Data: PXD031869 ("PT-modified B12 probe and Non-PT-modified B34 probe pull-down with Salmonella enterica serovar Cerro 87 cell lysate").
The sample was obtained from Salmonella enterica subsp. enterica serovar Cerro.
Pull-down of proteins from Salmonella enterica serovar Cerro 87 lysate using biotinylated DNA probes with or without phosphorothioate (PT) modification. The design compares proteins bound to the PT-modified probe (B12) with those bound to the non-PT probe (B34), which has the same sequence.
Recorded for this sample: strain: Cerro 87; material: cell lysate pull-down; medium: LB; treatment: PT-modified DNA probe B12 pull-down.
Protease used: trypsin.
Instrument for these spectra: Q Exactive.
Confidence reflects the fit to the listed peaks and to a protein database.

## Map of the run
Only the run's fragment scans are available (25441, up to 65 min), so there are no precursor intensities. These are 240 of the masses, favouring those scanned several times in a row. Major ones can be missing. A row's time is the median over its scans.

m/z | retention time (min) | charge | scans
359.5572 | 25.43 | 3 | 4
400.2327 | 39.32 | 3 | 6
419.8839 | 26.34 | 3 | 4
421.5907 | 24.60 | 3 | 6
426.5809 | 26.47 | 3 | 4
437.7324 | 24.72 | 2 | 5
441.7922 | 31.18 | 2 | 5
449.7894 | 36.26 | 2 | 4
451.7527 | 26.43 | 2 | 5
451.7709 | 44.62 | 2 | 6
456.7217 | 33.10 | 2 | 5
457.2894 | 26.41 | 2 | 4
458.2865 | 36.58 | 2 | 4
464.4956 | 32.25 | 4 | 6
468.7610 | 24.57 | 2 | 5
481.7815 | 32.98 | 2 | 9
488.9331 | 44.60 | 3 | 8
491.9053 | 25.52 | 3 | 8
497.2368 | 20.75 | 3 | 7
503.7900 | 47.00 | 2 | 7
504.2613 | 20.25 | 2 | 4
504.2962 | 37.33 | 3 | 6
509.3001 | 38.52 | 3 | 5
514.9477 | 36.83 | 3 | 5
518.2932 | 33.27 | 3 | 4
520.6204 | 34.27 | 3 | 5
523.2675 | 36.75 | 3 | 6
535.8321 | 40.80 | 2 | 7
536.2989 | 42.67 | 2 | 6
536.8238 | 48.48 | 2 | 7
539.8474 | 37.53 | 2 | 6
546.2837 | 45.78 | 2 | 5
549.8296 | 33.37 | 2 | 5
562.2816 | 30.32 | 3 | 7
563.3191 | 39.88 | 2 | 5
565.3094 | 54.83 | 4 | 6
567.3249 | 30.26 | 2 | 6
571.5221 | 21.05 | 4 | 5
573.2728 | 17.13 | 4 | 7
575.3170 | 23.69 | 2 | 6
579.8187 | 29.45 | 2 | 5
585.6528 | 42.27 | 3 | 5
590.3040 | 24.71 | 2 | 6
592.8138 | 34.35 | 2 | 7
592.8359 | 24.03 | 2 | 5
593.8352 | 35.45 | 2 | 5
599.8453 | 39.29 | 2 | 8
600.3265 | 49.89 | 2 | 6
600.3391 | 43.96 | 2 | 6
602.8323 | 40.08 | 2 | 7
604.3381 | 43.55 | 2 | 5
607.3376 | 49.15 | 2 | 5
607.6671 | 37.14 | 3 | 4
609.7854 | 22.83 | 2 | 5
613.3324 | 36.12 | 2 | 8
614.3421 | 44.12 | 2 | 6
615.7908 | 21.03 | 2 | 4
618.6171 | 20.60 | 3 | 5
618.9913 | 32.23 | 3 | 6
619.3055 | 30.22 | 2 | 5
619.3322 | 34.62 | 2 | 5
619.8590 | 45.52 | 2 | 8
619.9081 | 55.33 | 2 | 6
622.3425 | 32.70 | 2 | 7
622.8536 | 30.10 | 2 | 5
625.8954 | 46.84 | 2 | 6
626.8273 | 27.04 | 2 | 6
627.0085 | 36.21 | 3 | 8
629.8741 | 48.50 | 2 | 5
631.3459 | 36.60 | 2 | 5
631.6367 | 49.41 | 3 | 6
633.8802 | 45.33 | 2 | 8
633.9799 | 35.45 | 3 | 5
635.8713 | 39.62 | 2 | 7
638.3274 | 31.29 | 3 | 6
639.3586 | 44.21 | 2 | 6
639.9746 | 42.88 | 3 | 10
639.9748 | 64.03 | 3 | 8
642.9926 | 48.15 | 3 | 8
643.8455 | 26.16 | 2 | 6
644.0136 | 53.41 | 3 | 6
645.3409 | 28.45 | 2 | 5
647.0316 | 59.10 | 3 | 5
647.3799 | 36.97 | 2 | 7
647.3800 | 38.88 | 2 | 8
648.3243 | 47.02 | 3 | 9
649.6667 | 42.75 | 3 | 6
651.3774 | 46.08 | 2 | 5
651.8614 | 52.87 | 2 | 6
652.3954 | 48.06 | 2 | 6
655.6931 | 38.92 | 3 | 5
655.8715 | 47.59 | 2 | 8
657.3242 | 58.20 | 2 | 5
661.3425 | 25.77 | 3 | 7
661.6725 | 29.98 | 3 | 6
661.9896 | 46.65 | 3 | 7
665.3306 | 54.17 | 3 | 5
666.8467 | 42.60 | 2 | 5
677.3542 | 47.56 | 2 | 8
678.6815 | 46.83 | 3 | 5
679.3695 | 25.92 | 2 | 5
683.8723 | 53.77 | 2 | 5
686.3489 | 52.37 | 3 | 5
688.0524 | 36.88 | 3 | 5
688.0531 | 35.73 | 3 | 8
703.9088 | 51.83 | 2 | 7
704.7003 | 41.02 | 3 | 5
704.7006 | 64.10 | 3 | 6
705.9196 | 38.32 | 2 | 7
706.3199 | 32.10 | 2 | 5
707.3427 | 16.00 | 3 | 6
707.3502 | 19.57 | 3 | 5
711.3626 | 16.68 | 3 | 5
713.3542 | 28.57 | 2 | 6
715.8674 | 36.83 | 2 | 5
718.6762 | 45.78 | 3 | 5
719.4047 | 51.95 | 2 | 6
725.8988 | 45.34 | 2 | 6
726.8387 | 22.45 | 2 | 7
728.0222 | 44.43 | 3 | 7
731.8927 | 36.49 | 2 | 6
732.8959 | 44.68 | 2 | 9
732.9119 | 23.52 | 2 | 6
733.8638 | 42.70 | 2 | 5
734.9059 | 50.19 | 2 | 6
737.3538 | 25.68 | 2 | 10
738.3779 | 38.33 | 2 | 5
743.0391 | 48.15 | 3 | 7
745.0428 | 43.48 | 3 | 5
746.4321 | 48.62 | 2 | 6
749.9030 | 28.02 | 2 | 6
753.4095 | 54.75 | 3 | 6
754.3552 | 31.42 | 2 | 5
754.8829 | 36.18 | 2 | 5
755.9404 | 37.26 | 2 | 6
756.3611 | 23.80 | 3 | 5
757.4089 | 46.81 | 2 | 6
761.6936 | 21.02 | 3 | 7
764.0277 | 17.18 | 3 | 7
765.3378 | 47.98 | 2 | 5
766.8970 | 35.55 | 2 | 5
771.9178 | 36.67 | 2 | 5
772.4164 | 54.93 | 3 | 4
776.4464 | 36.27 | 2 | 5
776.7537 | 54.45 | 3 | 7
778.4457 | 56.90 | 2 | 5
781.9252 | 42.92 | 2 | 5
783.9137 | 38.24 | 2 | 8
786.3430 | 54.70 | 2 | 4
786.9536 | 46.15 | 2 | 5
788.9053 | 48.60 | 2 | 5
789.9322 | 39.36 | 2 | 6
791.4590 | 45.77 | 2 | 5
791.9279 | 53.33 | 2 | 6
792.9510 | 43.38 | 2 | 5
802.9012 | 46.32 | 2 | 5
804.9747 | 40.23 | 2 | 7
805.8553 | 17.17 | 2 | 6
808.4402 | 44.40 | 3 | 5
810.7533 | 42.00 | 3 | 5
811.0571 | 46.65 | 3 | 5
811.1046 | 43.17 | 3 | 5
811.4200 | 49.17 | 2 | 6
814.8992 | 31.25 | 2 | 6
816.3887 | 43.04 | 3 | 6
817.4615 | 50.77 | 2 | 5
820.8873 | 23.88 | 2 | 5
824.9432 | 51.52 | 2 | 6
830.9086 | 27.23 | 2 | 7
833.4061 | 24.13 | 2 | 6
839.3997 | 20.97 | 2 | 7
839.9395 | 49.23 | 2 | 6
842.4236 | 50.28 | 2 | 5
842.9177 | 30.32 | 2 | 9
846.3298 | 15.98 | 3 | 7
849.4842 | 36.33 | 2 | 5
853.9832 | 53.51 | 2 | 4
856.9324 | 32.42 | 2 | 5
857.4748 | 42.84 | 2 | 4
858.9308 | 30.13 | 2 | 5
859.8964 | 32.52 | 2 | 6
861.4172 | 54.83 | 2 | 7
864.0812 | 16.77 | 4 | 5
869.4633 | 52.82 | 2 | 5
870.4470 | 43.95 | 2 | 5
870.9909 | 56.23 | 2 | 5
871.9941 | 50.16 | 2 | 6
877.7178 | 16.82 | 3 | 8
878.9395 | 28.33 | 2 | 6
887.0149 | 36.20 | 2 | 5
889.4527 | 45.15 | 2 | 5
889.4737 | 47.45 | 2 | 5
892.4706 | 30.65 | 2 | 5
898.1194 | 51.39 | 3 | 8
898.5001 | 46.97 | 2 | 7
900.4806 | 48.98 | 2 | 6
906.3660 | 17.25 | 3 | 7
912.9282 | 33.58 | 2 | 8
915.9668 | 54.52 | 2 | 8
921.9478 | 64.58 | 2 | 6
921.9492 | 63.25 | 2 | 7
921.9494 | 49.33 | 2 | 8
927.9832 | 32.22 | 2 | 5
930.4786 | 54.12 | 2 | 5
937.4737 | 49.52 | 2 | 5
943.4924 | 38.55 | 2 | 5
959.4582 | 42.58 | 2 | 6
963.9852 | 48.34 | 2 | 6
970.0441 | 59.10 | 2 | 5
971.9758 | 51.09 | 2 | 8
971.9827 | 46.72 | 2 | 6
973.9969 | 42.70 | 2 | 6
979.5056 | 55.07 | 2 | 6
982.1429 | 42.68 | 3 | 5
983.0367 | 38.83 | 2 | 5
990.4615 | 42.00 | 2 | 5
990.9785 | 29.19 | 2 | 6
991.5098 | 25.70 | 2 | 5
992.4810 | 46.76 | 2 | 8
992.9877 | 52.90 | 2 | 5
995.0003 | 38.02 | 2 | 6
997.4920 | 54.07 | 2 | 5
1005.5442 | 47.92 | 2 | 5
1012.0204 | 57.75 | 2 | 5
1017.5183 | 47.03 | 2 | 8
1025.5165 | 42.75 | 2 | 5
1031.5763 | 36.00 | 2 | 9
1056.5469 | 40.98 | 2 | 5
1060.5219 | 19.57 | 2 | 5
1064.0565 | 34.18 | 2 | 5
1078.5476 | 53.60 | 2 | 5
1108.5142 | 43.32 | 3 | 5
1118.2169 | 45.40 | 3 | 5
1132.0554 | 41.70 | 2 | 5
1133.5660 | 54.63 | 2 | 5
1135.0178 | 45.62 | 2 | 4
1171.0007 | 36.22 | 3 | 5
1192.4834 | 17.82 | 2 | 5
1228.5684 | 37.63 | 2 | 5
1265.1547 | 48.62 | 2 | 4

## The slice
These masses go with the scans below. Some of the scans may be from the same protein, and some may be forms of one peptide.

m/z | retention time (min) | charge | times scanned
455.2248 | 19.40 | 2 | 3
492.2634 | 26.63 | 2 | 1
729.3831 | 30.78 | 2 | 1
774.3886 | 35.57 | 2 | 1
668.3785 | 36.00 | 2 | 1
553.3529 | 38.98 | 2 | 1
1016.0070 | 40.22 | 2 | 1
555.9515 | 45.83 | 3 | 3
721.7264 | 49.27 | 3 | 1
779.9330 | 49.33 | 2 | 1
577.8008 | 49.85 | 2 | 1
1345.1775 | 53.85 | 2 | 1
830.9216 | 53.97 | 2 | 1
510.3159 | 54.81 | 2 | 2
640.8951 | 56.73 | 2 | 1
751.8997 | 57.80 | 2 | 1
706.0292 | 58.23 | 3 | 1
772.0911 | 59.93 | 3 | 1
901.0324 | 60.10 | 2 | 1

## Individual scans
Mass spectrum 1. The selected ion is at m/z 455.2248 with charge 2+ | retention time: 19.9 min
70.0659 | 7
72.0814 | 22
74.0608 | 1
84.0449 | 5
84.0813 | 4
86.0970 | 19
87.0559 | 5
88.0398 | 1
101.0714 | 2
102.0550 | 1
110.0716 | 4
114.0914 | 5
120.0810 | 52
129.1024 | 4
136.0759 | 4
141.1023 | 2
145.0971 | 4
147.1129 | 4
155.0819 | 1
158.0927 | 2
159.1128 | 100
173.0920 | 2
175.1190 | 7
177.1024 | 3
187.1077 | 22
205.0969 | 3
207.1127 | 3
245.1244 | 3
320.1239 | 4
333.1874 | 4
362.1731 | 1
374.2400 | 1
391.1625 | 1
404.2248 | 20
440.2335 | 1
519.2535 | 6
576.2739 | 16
Likeliest peptide: SVFGDAASR, probability 99%
Interpreted peaks:
a2: 159.11
immonium F: 120.08
immonium V: 72.08
b2: 187.11
y4: 404.22
y6: 576.27
y1: 175.12
y5: 519.25
FGD internal: 320.12
y3: 333.19
FG-CO internal: 177.10
FG internal: 205.10
y2-NH3: 245.12
y1-NH3: 158.09
FGDA internal: 391.16
immonium D: 88.04
y7++: 362.17

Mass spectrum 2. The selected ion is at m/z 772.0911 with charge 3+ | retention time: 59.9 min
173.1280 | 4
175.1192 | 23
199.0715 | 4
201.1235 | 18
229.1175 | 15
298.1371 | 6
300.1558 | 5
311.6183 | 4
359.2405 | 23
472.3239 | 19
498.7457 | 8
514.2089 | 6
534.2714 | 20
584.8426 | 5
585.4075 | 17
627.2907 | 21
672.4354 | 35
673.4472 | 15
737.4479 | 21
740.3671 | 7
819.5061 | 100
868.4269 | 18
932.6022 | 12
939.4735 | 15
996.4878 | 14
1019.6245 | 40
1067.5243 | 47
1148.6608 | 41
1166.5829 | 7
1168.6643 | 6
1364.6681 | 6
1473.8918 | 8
Likeliest peptide: SMTGHLLGAAGAVESIFSILALR, probability 99%
Interpreted peaks:
y7: 819.51
b12: 1067.52
y10: 1148.66
y9: 1019.62
y6: 672.44
y3: 359.24
y1: 175.12
b6: 627.29
b12++: 534.27
y4: 472.32
SI internal: 201.12
b9: 868.43
y5: 585.41
VE internal: 229.12
b10: 939.47
b11: 996.49
y8: 932.60
b11++: 498.75
b7: 740.37
b13: 1166.58
b15-H2O: 1364.67
b5: 514.21
AVE internal: 300.16
SI-CO internal: 173.13

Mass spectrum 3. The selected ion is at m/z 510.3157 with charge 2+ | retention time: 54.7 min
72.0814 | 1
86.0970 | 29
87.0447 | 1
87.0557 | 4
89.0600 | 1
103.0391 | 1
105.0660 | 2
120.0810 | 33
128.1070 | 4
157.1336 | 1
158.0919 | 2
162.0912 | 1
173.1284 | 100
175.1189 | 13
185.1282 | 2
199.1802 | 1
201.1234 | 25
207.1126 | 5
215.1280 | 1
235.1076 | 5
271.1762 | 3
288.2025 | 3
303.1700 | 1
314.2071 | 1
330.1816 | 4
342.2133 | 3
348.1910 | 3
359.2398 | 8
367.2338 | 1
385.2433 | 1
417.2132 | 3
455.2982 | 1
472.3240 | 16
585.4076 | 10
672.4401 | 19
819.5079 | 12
Relative to scan 2, the neutral mass is about 1294.63 Da lighter. The peaks in common include that scan's y1, y3, y4, y5, y6 and y7.
Likeliest peptide: SIFSILALR, probability 99%
Interpreted peaks:
a2: 173.13
immonium F: 120.08
immonium L/I: 86.10
b2: 201.12
y6: 672.44
y4: 472.32
y1: 175.12
y7: 819.51
y5: 585.41
y3: 359.24
FS internal: 235.11
FS-CO internal: 207.11
b3-H2O: 330.18
y2-NH3: 271.18
b3: 348.19
y3-NH3: 342.21
y2: 288.20
b4-H2O: 417.21
y1-NH3: 158.09
LA internal: 185.13
SIL internal: 314.21
SILA internal: 385.24
y4-NH3: 455.30
LA-CO internal: 157.13

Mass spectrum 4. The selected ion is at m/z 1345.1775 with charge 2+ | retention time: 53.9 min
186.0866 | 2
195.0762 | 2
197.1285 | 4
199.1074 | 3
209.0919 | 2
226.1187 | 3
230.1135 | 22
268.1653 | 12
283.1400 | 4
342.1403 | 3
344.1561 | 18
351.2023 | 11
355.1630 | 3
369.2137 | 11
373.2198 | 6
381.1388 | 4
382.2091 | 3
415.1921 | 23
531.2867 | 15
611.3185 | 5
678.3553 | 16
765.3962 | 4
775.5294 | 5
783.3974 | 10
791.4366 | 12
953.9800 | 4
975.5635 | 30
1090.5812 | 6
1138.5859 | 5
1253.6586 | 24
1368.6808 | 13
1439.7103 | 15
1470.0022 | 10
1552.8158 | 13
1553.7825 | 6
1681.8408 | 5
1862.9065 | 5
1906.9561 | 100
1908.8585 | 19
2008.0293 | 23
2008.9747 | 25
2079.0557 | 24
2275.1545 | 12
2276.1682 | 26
Likeliest peptide: TQNAPVATPQELADYDAIIFGTPTR, probability 99%
Interpreted peaks:
y17: 1906.96
y9: 975.56
y21 iso1: 2276.17
y11: 1253.66
y19: 2079.06
y18: 2008.03
b4: 415.19
b2: 230.11
b3: 344.16
y6: 678.36
y5: 531.29
y13: 1439.71
y14: 1552.82
y12: 1368.68
APV internal: 268.17
y21: 2275.15
y7: 791.44
PVAT internal: 369.21
b8: 783.40
y3: 373.22
y10: 1090.58
b6: 611.32
y15: 1681.84
y17++: 953.98
PV internal: 197.13
NAP internal: 283.14
b8-H2O: 765.40
PQE internal: 355.16
PQ internal: 226.12
NAPV internal: 382.21
TP internal: 199.11
NA internal: 186.09

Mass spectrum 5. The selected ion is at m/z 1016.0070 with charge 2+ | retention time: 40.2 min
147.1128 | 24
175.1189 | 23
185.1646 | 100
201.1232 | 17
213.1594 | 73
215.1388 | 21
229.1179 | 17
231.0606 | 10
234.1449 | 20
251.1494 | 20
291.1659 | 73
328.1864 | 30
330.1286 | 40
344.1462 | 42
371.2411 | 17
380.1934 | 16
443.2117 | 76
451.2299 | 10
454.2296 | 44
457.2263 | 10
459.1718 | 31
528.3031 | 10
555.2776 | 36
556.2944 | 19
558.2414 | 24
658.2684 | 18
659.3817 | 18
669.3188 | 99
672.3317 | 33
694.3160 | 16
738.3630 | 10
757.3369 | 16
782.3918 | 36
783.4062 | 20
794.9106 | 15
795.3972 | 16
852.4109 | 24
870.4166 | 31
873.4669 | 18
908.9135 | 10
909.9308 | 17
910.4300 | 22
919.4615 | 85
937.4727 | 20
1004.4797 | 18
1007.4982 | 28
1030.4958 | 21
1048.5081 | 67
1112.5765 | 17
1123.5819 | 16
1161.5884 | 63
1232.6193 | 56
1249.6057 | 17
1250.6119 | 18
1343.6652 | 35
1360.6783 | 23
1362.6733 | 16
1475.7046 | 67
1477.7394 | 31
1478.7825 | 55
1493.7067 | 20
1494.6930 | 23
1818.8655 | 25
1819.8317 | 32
Likeliest peptide: unknown

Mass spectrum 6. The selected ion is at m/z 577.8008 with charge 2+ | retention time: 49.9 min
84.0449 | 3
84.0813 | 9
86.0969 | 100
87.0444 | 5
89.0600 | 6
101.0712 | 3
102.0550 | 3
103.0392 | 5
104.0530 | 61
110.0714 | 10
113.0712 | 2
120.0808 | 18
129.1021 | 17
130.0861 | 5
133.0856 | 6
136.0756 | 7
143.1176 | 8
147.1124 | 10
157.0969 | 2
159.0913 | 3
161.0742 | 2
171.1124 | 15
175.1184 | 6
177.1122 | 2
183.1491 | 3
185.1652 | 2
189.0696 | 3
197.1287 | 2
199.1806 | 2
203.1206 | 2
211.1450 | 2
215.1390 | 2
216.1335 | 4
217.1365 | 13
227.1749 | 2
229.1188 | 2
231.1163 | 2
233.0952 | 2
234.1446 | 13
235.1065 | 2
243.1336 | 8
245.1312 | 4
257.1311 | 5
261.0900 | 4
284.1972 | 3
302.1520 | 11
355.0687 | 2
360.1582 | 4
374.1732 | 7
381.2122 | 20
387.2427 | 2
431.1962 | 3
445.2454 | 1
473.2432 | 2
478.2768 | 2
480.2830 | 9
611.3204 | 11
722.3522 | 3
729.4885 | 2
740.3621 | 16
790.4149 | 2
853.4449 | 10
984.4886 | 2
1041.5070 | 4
Likeliest peptide: LGMLEMVFSK, probability 99%
Interpreted peaks:
immonium L/I: 86.10
immonium M: 104.05
y3: 381.21
immonium F: 120.08
y1-H2O: 129.10
y6: 740.36
b2: 171.11
ML-CO internal: 217.14
y2: 234.14
b3: 302.15
y5: 611.32
y7: 853.44
y1: 147.11
immonium K-NH3: 84.08
y4: 480.28
a2: 143.12
LE internal: 243.13
MLE internal: 374.17
y1-NH3: 130.09
EM internal: 261.09
ML internal: 245.13
y2-H2O: 216.13
y9: 1041.51
EMV internal: 360.16
GM internal: 189.07
immonium E: 102.06
y6-H2O: 722.35
GMLE internal: 431.20
immonium E-H2O: 84.04
LE-CO internal: 215.14
MV-CO internal: 203.12
GM-CO internal: 161.07
MV internal: 231.12
y8: 984.49
EM-CO internal: 233.10
LEMV internal: 473.24
FS internal: 235.11

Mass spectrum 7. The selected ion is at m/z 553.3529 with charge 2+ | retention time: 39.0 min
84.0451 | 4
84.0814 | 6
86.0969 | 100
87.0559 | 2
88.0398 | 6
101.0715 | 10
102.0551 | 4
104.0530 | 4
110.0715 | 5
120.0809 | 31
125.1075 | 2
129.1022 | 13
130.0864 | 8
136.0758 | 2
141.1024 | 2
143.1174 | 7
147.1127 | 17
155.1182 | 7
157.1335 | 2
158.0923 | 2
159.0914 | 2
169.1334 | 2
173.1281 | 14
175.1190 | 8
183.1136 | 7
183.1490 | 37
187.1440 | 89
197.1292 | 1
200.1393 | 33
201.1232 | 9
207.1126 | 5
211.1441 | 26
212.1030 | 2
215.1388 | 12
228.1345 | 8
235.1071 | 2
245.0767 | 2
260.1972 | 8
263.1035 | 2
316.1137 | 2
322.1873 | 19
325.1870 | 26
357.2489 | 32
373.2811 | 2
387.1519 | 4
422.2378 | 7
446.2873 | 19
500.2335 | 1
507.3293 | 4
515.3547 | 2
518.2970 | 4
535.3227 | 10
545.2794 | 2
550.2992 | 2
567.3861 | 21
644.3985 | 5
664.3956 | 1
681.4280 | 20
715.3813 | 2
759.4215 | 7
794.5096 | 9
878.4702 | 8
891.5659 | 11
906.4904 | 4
Likeliest peptide: TLPLNPLPLK, probability 99%
Interpreted peaks:
immonium L/I: 86.10
a2: 187.14
LP-CO internal: 183.15
LN-CO internal: 200.14
y3: 357.25
LP internal: 211.14
PLN internal: 325.19
y5: 567.39
y6: 681.43
y8++: 446.29
y1: 147.11
y1-H2O: 129.10
b2: 215.14
y8: 891.57
PLNPL internal: 535.32
y7: 794.51
y1-NH3: 130.09
y2: 260.20
LN internal: 228.13
PLNP internal: 422.24
immonium K-NH3: 84.08
immonium N: 87.06
NP internal: 212.10
y6-NH3: 664.40
b2-H2O: 197.13

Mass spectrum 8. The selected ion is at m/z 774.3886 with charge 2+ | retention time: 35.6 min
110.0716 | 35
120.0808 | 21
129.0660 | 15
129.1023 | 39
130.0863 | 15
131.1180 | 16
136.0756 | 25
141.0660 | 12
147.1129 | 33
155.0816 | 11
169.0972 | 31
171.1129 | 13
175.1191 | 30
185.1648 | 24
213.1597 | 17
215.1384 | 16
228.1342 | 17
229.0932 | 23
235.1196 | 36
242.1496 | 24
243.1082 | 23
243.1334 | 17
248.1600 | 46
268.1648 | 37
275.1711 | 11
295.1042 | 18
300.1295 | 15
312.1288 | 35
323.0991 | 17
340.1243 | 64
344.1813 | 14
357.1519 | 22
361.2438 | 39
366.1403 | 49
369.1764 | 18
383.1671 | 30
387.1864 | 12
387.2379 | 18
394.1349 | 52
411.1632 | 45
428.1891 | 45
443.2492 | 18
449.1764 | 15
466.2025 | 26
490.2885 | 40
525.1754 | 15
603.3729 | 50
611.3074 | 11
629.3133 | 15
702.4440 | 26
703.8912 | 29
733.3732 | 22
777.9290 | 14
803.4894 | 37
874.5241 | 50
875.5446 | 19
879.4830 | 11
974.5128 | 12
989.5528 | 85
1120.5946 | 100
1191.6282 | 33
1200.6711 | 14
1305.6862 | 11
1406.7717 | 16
Likeliest peptide: AGNNAMDATVLEITK, probability 99%
Interpreted peaks:
y10: 1120.59
y9: 989.55
b4-NH3: 340.12
y8: 874.52
y5: 603.37
y2: 248.16
b5: 428.19
b5-NH3: 411.16
y4: 490.29
y3: 361.24
y1-H2O: 129.10
y7: 803.49
y1: 147.11
y11: 1191.63
y6: 702.44
VL-CO internal: 185.16
NN internal: 229.09
b3: 243.11
b4: 357.15
TVLE internal: 443.25
LE internal: 243.13
VL internal: 213.16
IT internal: 215.14
b2: 129.07
y1-NH3: 130.09
NNA internal: 300.13
EIT internal: 344.18
DATV internal: 387.19
y12: 1305.69

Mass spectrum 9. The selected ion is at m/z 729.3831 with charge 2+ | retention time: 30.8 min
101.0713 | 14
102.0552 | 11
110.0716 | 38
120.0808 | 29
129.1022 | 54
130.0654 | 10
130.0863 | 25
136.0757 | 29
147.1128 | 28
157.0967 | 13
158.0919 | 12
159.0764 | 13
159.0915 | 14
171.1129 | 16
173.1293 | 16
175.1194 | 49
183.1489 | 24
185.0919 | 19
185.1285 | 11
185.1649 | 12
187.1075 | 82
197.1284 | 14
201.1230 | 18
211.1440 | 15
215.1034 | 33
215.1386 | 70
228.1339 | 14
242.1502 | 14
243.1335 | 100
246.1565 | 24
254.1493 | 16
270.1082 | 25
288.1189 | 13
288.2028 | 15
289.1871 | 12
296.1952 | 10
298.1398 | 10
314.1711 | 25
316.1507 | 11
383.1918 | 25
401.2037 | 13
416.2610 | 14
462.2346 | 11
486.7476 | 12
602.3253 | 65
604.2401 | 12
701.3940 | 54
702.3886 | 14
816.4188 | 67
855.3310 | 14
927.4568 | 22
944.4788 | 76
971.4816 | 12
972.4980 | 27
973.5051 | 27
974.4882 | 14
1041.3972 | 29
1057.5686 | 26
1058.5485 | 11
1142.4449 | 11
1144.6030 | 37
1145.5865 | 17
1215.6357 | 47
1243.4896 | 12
Likeliest peptide: IEASLQDVGEQIR, probability 99%
Interpreted peaks:
b2: 243.13
DV-CO internal: 187.11
y8: 944.48
a2: 215.14
y7: 816.42
y5: 602.33
y6: 701.39
VG-CO internal: 129.10
y1: 175.12
y11: 1215.64
y10: 1144.60
DV internal: 215.10
y9: 1057.57
EAS-H2O internal: 270.11
b4-H2O: 383.19
b3: 314.17
y8-NH3: 927.46
SL internal: 201.12
SL-CO internal: 173.13
y2: 288.20
LQ internal: 242.15
immonium Q: 101.07
y3: 416.26
EAS internal: 288.12
b4: 401.20
AS internal: 159.08
VG internal: 157.10
y1-NH3: 158.09
immonium E: 102.06

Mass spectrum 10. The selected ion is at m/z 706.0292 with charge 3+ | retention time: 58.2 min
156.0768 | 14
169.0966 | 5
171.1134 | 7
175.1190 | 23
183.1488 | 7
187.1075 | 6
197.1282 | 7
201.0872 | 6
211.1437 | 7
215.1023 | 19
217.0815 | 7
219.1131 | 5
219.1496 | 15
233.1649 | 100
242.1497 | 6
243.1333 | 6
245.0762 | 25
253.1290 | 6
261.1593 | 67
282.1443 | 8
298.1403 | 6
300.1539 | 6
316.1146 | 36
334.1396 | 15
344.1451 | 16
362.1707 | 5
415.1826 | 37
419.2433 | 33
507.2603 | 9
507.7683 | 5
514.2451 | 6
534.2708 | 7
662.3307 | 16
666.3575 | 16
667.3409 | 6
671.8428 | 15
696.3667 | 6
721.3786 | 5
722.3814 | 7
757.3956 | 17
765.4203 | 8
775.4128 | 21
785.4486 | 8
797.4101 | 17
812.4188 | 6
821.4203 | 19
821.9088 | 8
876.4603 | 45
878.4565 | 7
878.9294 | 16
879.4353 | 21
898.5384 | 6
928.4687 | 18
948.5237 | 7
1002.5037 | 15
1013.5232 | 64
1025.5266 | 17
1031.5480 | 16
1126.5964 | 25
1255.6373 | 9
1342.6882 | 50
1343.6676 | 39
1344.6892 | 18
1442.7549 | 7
Likeliest peptide: IFVDEAVSELHTIQDMLR, probability 99%
Interpreted peaks:
a2: 233.16
b2: 261.16
y8: 1013.52
y11: 1342.69
y7: 876.46
VDEA internal: 415.18
DEA internal: 316.11
y3: 419.24
DE internal: 245.08
y9: 1126.60
y1: 175.12
y15++ iso1: 879.44
y6: 775.41
VD internal: 215.10
y14++: 821.42
y16++: 928.47
y6-H2O: 757.40
VDE internal: 344.15
y15++: 878.93
y5: 662.33
y11++: 671.84
y8++: 507.26
y10: 1255.64
EAV-H2O internal: 282.14
SE internal: 217.08
y4: 534.27
AV internal: 171.11
y14-H2O++: 812.42
EA internal: 201.09
EL internal: 243.13
IQ internal: 242.15
VS internal: 187.11
EAV internal: 300.15
FVD internal: 362.17
y12++: 721.38
VS-H2O internal: 169.10

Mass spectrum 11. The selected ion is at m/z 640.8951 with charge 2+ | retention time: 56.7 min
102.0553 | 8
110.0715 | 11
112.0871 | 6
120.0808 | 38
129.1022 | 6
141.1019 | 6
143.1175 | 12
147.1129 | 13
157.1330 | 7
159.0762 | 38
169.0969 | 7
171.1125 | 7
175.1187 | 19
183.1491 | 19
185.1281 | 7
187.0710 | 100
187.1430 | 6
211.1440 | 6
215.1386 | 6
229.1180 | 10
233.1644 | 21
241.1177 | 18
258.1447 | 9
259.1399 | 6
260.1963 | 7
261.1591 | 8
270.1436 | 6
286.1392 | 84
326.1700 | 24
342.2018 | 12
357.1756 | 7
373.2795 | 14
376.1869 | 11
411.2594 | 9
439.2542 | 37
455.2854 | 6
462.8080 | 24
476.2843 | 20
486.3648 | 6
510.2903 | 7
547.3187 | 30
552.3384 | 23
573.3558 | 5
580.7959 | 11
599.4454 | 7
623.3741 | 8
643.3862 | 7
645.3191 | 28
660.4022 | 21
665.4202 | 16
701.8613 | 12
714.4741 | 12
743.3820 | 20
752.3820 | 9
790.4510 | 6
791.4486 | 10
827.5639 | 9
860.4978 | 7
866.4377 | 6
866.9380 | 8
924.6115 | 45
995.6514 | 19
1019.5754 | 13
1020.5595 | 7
Likeliest peptide: DAVAPIDLILLK, probability 99%
Interpreted peaks:
b2: 187.07
b3: 286.14
y8: 924.61
a2: 159.08
PIDL internal: 439.25
PID internal: 326.17
y8++: 462.81
PIDLI internal: 552.34
y9: 995.65
PIDLIL internal: 665.42
y3: 373.28
y1: 147.11
y6: 714.47
IDL internal: 342.20
y7: 827.56
a3: 258.14
y2: 260.20
b4: 357.18
y5: 599.45
y1-H2O: 129.10
y4: 486.36
IDLI internal: 455.29

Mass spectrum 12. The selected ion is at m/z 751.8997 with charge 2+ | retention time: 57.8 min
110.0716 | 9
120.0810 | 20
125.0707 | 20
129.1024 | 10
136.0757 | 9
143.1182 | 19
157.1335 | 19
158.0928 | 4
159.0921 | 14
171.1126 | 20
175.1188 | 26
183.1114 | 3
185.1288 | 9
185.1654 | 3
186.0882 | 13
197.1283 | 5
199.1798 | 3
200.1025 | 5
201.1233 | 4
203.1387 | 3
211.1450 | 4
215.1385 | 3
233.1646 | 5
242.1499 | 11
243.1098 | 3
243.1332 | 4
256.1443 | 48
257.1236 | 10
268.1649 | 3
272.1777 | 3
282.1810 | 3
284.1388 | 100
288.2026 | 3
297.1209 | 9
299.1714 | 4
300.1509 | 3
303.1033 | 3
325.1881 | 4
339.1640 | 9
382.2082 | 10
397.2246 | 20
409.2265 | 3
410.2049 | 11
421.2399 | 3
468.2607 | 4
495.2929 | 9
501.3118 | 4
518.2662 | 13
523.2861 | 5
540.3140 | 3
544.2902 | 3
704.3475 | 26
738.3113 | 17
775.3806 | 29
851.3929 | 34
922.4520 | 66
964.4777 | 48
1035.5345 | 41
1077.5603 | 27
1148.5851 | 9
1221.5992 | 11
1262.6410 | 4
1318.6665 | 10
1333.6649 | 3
Likeliest peptide: AIPWIFAWTQNR, probability 99%
Interpreted peaks:
y7: 922.45
y8: 1035.53
y6: 775.38
y1: 175.12
y5: 704.35
IPW internal: 397.22
immonium F: 120.08
a2: 157.13
immonium W: 159.09
y4: 518.27
y10: 1318.67
b2: 185.13
y1-NH3: 158.09
b4: 468.26
PWIF internal: 544.29
b3: 282.18

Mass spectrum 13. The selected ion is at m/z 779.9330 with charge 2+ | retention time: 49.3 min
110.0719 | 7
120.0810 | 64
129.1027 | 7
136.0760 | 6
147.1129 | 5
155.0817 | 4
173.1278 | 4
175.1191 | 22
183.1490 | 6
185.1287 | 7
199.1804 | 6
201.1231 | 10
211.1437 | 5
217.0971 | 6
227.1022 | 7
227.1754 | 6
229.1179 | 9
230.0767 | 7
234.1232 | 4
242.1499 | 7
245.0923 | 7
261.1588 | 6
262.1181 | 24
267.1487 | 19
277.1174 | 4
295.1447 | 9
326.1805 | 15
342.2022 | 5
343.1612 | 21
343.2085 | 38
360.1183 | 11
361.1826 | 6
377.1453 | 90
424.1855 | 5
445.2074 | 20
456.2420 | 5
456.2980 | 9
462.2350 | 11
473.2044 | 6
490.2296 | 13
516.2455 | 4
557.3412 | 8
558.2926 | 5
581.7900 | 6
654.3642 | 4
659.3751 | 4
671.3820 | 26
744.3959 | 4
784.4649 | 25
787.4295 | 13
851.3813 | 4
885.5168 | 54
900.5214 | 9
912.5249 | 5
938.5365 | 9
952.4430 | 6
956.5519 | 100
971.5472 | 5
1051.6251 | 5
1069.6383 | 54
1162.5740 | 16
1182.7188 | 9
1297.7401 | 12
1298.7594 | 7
Likeliest peptide: FNDLLATLNTLPAR, probability 99%
Interpreted peaks:
y9: 956.55
b3: 377.15
immonium F: 120.08
y8: 885.52
y10: 1069.64
y3: 343.21
y6: 671.38
y7: 784.46
b2: 262.12
y1: 175.12
NDL internal: 343.16
y3-NH3: 326.18
b4: 490.23
y12: 1297.74
a4: 462.24
b3-NH3: 360.12
DL-CO internal: 201.12
DL internal: 229.12
y11: 1182.72
y9-H2O: 938.54
y4: 456.30
y5: 557.34
ND internal: 230.08
b2-NH3: 245.09
LA internal: 185.13
LL internal: 227.18
b4-NH3: 473.20
LL-CO internal: 199.18
LP-CO internal: 183.15
DLL internal: 342.20
y10-H2O: 1051.63
LP internal: 211.14
NDLL internal: 456.24
a2: 234.12

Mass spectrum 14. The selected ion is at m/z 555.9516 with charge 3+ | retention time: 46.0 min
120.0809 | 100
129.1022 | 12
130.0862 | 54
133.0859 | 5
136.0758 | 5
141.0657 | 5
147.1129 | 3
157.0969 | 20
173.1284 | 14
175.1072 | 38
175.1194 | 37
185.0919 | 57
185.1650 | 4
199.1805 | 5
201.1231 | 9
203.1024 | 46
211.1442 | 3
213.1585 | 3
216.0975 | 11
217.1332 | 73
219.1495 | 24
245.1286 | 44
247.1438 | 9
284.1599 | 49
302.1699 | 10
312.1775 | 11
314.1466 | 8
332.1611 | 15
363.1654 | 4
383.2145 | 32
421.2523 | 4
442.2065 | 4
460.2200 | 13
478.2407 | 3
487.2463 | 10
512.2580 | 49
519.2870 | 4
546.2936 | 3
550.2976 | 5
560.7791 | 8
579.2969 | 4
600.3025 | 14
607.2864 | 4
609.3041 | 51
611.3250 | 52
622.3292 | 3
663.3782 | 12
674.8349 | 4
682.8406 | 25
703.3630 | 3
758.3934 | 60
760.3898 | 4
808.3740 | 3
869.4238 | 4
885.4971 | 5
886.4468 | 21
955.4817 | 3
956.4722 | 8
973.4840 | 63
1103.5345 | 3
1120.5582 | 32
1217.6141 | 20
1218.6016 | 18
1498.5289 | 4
Likeliest peptide: unidentified

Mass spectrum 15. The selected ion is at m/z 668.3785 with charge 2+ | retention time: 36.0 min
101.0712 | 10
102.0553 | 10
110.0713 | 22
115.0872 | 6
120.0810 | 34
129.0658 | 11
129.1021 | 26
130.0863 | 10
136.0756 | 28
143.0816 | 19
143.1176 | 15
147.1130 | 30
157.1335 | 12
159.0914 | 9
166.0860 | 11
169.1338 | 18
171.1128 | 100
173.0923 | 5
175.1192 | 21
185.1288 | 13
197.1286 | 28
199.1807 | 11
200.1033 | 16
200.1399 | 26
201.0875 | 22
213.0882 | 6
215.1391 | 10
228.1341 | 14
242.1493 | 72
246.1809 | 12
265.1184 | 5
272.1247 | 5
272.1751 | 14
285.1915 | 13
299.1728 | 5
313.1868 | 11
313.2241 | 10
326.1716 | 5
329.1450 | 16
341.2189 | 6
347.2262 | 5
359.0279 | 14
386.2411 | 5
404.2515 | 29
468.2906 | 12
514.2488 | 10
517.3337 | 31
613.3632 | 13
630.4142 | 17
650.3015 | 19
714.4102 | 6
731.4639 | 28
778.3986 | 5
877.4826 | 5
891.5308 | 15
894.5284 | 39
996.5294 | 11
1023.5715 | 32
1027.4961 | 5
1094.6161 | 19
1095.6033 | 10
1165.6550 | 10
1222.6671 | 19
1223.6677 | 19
Likeliest peptide: IGAAEYTILGTVK, probability 99%
Interpreted peaks:
b2: 171.11
b3: 242.15
y8: 894.53
y9: 1023.57
y5: 517.33
y1: 147.11
y4: 404.25
y7: 731.46
TI-H2O internal: 197.13
immonium Y: 136.08
y1-H2O: 129.10
AE internal: 201.09
y10: 1094.62
AA internal: 143.08
y12 iso1: 1223.67
y12: 1222.67
y6: 630.41
GAAE internal: 329.15
GAA internal: 200.10
a2: 143.12
a4: 285.19
y2: 246.18
b4: 313.19
GA internal: 129.07
immonium E: 102.06
y1-NH3: 130.09
GA-CO internal: 101.07
y11: 1165.66
TI internal: 215.14
AA-CO internal: 115.09
AE-CO internal: 173.09
AAE internal: 272.12
y4-H2O: 386.24
y3: 347.23
YT internal: 265.12

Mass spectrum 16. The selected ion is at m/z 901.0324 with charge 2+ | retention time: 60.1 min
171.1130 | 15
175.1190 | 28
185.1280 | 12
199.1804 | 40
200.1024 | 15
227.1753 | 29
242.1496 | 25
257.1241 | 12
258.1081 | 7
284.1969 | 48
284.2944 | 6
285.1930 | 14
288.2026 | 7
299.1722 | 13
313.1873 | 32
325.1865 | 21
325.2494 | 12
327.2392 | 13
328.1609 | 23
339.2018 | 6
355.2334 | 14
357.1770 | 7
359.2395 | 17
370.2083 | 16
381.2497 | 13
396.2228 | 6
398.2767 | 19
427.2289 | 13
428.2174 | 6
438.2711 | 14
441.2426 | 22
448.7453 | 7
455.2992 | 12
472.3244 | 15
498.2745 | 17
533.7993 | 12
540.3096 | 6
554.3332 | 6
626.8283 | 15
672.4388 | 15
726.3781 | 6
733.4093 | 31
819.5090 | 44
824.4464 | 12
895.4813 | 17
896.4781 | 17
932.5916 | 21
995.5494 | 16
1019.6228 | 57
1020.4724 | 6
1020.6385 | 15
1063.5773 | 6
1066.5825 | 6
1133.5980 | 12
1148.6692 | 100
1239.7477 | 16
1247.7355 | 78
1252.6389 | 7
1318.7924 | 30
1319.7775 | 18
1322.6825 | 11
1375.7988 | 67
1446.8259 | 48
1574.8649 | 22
Against scan 2, the neutral mass is about 513.20 Da lighter. Shared peaks include scan 2's y1, y3, y4, y6, y7, y8, y9 and y10. Shifted by that mass: scan 2's b9 to 355.23 (b4 here), b12 to 554.33 (b7 here).
Likeliest peptide: LLGAAGAVESIFSILALR, probability 99%
Interpreted peaks:
y10: 1148.67
y11: 1247.74
y13: 1375.80
y9: 1019.62
b3: 284.20
y14: 1446.83
y7: 819.51
a2: 199.18
LGAA internal: 313.19
b2: 227.18
y1: 175.12
LGA internal: 242.15
y8: 932.59
y3: 359.24
LG internal: 171.11
GAA internal: 200.10
y4: 472.32
y6: 672.44
b4: 355.23
AGAV internal: 299.17
a4: 327.24
y4-NH3: 455.30
GAAG internal: 257.12
LA internal: 185.13
GAVE internal: 357.18
y2: 288.20
b7: 554.33

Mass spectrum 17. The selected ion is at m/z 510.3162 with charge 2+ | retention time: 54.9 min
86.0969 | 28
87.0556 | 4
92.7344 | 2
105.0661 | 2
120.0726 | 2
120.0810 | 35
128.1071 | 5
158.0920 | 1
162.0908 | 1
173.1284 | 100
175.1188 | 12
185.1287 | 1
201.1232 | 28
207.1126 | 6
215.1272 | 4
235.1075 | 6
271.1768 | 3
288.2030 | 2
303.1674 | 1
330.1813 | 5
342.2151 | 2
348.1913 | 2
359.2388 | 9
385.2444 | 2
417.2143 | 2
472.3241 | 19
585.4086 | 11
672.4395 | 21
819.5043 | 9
Same precursor as scan 3 and at about the same time. The peaks in common include that scan's b3, y1, y2, y3, y4, y5, y6 and y7.
Likeliest peptide: SIFSILALR, probability 99%
Interpreted peaks:
a2: 173.13
immonium F: 120.08
b2: 201.12
immonium L/I: 86.10
y6: 672.44
y4: 472.32
y1: 175.12
y5: 585.41
y3: 359.24
y7: 819.50
FS-CO internal: 207.11
FS internal: 235.11
b3-H2O: 330.18
y2-NH3: 271.18
b4-H2O: 417.21
b3: 348.19
SILA internal: 385.24
y3-NH3: 342.22
y2: 288.20
LA internal: 185.13
y1-NH3: 158.09

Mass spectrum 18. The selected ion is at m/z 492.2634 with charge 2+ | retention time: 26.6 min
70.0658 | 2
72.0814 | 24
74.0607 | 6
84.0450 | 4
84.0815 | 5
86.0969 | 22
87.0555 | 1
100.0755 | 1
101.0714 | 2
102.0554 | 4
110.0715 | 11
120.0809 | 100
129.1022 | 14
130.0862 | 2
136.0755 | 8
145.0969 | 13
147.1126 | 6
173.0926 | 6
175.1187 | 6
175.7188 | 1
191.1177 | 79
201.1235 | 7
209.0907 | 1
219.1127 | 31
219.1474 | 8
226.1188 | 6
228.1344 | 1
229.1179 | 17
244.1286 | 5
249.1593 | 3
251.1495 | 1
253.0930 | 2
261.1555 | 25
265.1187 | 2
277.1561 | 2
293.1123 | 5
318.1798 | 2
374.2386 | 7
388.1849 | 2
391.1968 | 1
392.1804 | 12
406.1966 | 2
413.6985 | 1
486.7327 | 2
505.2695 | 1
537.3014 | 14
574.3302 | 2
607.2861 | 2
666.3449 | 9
Likeliest peptide: AFVEYLNK, probability 99%
Interpreted peaks:
immonium F: 120.08
a2: 191.12
b2: 219.11
y2: 261.16
immonium V: 72.08
immonium L/I: 86.10
VE internal: 229.12
y4: 537.30
y1-H2O: 129.10
VEY internal: 392.18
y5: 666.34
immonium Y: 136.08
y3: 374.24
VE-CO internal: 201.12
y1: 147.11
y2-NH3: 244.13
EY internal: 293.11
immonium K-NH3: 84.08
immonium E-H2O: 84.05
immonium E: 102.06
YL-CO internal: 249.16
y1-NH3: 130.09
EY-CO internal: 265.12
EYL-H2O internal: 388.18
YL internal: 277.16
b3: 318.18
EYL internal: 406.20
YLN internal: 391.20
immonium N: 87.06
LN internal: 228.13

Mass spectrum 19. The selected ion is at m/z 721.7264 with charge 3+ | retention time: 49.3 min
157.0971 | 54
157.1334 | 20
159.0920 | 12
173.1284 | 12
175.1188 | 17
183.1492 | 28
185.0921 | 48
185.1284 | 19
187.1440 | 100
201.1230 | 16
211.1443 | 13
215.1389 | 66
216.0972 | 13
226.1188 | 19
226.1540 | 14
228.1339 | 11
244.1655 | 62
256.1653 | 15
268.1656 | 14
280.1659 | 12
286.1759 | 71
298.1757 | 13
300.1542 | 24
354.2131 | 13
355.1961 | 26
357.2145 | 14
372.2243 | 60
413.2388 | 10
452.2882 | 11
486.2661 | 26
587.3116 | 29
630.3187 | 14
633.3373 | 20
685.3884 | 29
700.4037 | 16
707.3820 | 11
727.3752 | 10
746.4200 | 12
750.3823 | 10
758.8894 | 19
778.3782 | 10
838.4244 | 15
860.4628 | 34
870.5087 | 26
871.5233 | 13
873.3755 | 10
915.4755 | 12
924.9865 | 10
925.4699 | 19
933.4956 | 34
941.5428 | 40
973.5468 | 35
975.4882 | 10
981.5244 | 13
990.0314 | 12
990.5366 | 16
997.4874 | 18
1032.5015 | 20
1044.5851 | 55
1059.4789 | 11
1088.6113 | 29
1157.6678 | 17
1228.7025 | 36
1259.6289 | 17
Likeliest peptide: SPIGELINNHFAGLISQQPK, probability 99%
Interpreted peaks:
y2: 244.17
y3: 372.22
a2: 157.10
b2: 185.09
y9: 941.54
y17++: 933.50
y10: 1088.61
y5: 587.31
b4: 355.20
y8: 870.51
IGE internal: 300.15
y18++ iso1: 990.54
y6: 700.40
y2-H2O: 226.15
PIG internal: 268.17
y18-NH3++: 981.52
b3: 298.18
y3-H2O: 354.21
b3-H2O: 280.17
y18++: 990.03
IGEL internal: 413.24
y17-NH3++: 924.99
y13++: 727.38

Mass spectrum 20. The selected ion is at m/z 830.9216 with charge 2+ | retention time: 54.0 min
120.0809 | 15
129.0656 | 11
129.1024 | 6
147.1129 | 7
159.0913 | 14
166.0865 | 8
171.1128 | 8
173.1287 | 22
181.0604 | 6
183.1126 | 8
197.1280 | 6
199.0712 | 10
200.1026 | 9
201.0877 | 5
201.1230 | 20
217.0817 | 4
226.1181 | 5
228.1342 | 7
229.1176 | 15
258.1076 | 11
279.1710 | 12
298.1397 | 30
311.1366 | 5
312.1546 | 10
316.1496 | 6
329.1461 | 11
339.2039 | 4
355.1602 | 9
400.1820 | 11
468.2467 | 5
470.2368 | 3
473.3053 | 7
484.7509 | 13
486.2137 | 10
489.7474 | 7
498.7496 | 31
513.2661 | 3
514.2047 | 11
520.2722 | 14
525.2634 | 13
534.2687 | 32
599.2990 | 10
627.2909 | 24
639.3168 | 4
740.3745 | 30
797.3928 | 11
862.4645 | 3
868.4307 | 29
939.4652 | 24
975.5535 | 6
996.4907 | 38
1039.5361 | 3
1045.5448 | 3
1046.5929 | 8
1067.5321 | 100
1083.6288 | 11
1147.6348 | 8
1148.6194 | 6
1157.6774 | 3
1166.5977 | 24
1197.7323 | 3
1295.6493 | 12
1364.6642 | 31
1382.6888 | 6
Against scan 2, the neutral mass is about 653.42 Da lighter. Recurring here: scan 2's b7, b9, b10, b11, b11++, b12, b12++ and b13. Shifted by that mass: that scan's y7 to 166.09 (y1 here), y8 to 279.17 (y2 here).
Likeliest peptide: SMTGHLLGAAGAVESIF, probability 99%
Interpreted peaks:
b12: 1067.53
b11: 996.49
b12++: 534.27
b15-H2O: 1364.66
b11++: 498.75
b7: 740.37
VES-H2O internal: 298.14
b9: 868.43
b6: 627.29
b13: 1166.60
b10: 939.47
SI-CO internal: 173.13
SI internal: 201.12
VE internal: 229.12
immonium F: 120.08
b12-H2O++: 525.26
y2: 279.17
b14: 1295.65
b5: 514.20
b8: 797.39
GA internal: 129.07
a5: 486.21
ES-H2O internal: 199.07
a6: 599.30
GAA internal: 200.10
SI-H2O internal: 183.11
y12: 1147.63
LG internal: 171.11
y1: 166.09
GAV internal: 228.13
b11-H2O++: 489.75
VES internal: 316.15
b15: 1382.69
b14-H2O++: 639.32
ES internal: 217.08
b10++: 470.24
a12: 1039.54

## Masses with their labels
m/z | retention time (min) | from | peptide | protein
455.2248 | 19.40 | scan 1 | SVFGDAASR | fabF
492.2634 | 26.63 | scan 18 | AFVEYLNK | gyrB
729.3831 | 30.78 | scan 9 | IEASLQDVGEQIR | ravA
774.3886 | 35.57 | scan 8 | AGNNAMDATVLEITK | proQ
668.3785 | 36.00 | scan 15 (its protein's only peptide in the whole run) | IGAAEYTILGTVK | ileS (rests on one peptide)
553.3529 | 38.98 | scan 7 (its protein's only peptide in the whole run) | TLPLNPLPLK | glpC (rests on one peptide)
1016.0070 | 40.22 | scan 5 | not assigned | -
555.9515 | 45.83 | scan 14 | not assigned | -
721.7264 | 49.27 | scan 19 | SPIGELINNHFAGLISQQPK | prmB
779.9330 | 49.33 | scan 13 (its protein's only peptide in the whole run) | FNDLLATLNTLPAR | tyrB (rests on one peptide)
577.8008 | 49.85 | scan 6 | LGMLEMVFSK | ppc
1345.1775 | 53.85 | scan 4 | TQNAPVATPQELADYDAIIFGTPTR | STY1155 (or a close relative)
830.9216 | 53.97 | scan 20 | SMTGHLLGAAGAVESIF | fabF
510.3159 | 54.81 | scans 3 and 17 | SIFSILALR | fabF
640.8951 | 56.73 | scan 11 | DAVAPIDLILLK | ravA
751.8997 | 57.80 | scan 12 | AIPWIFAWTQNR | ppc
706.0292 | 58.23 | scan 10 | IFVDEAVSELHTIQDMLR | prmB
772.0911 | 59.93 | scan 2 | SMTGHLLGAAGAVESIFSILALR | fabF
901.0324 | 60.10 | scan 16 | LLGAAGAVESIFSILALR | fabF

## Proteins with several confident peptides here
- Scans 1, 2, 3, 16, 17 and 20: 5 peptides of 3-oxoacyl-[acyl-carrier-protein] synthase 2 (fabF, A0A2T9Q700). These scans cover residues 321-329 and 337-359 of its 413 residues.
- Scans 6 and 12: 2 peptides of Phosphoenolpyruvate carboxylase (ppc, Q8ZKM0). These scans cover residues 714-725 and 764-773 of its 883 residues.
- Scans 9 and 11: 2 peptides of Regulatory ATPase RavA (ravA, Q8ZKW2). These scans cover residues 270-281 and 481-493 of its 498 residues.
- Scans 10 and 19: 2 peptides of Ribosomal protein uL3 glutamine methyltransferase (prmB, P0A293). These scans cover residues 4-21 and 115-134 of its 310 residues.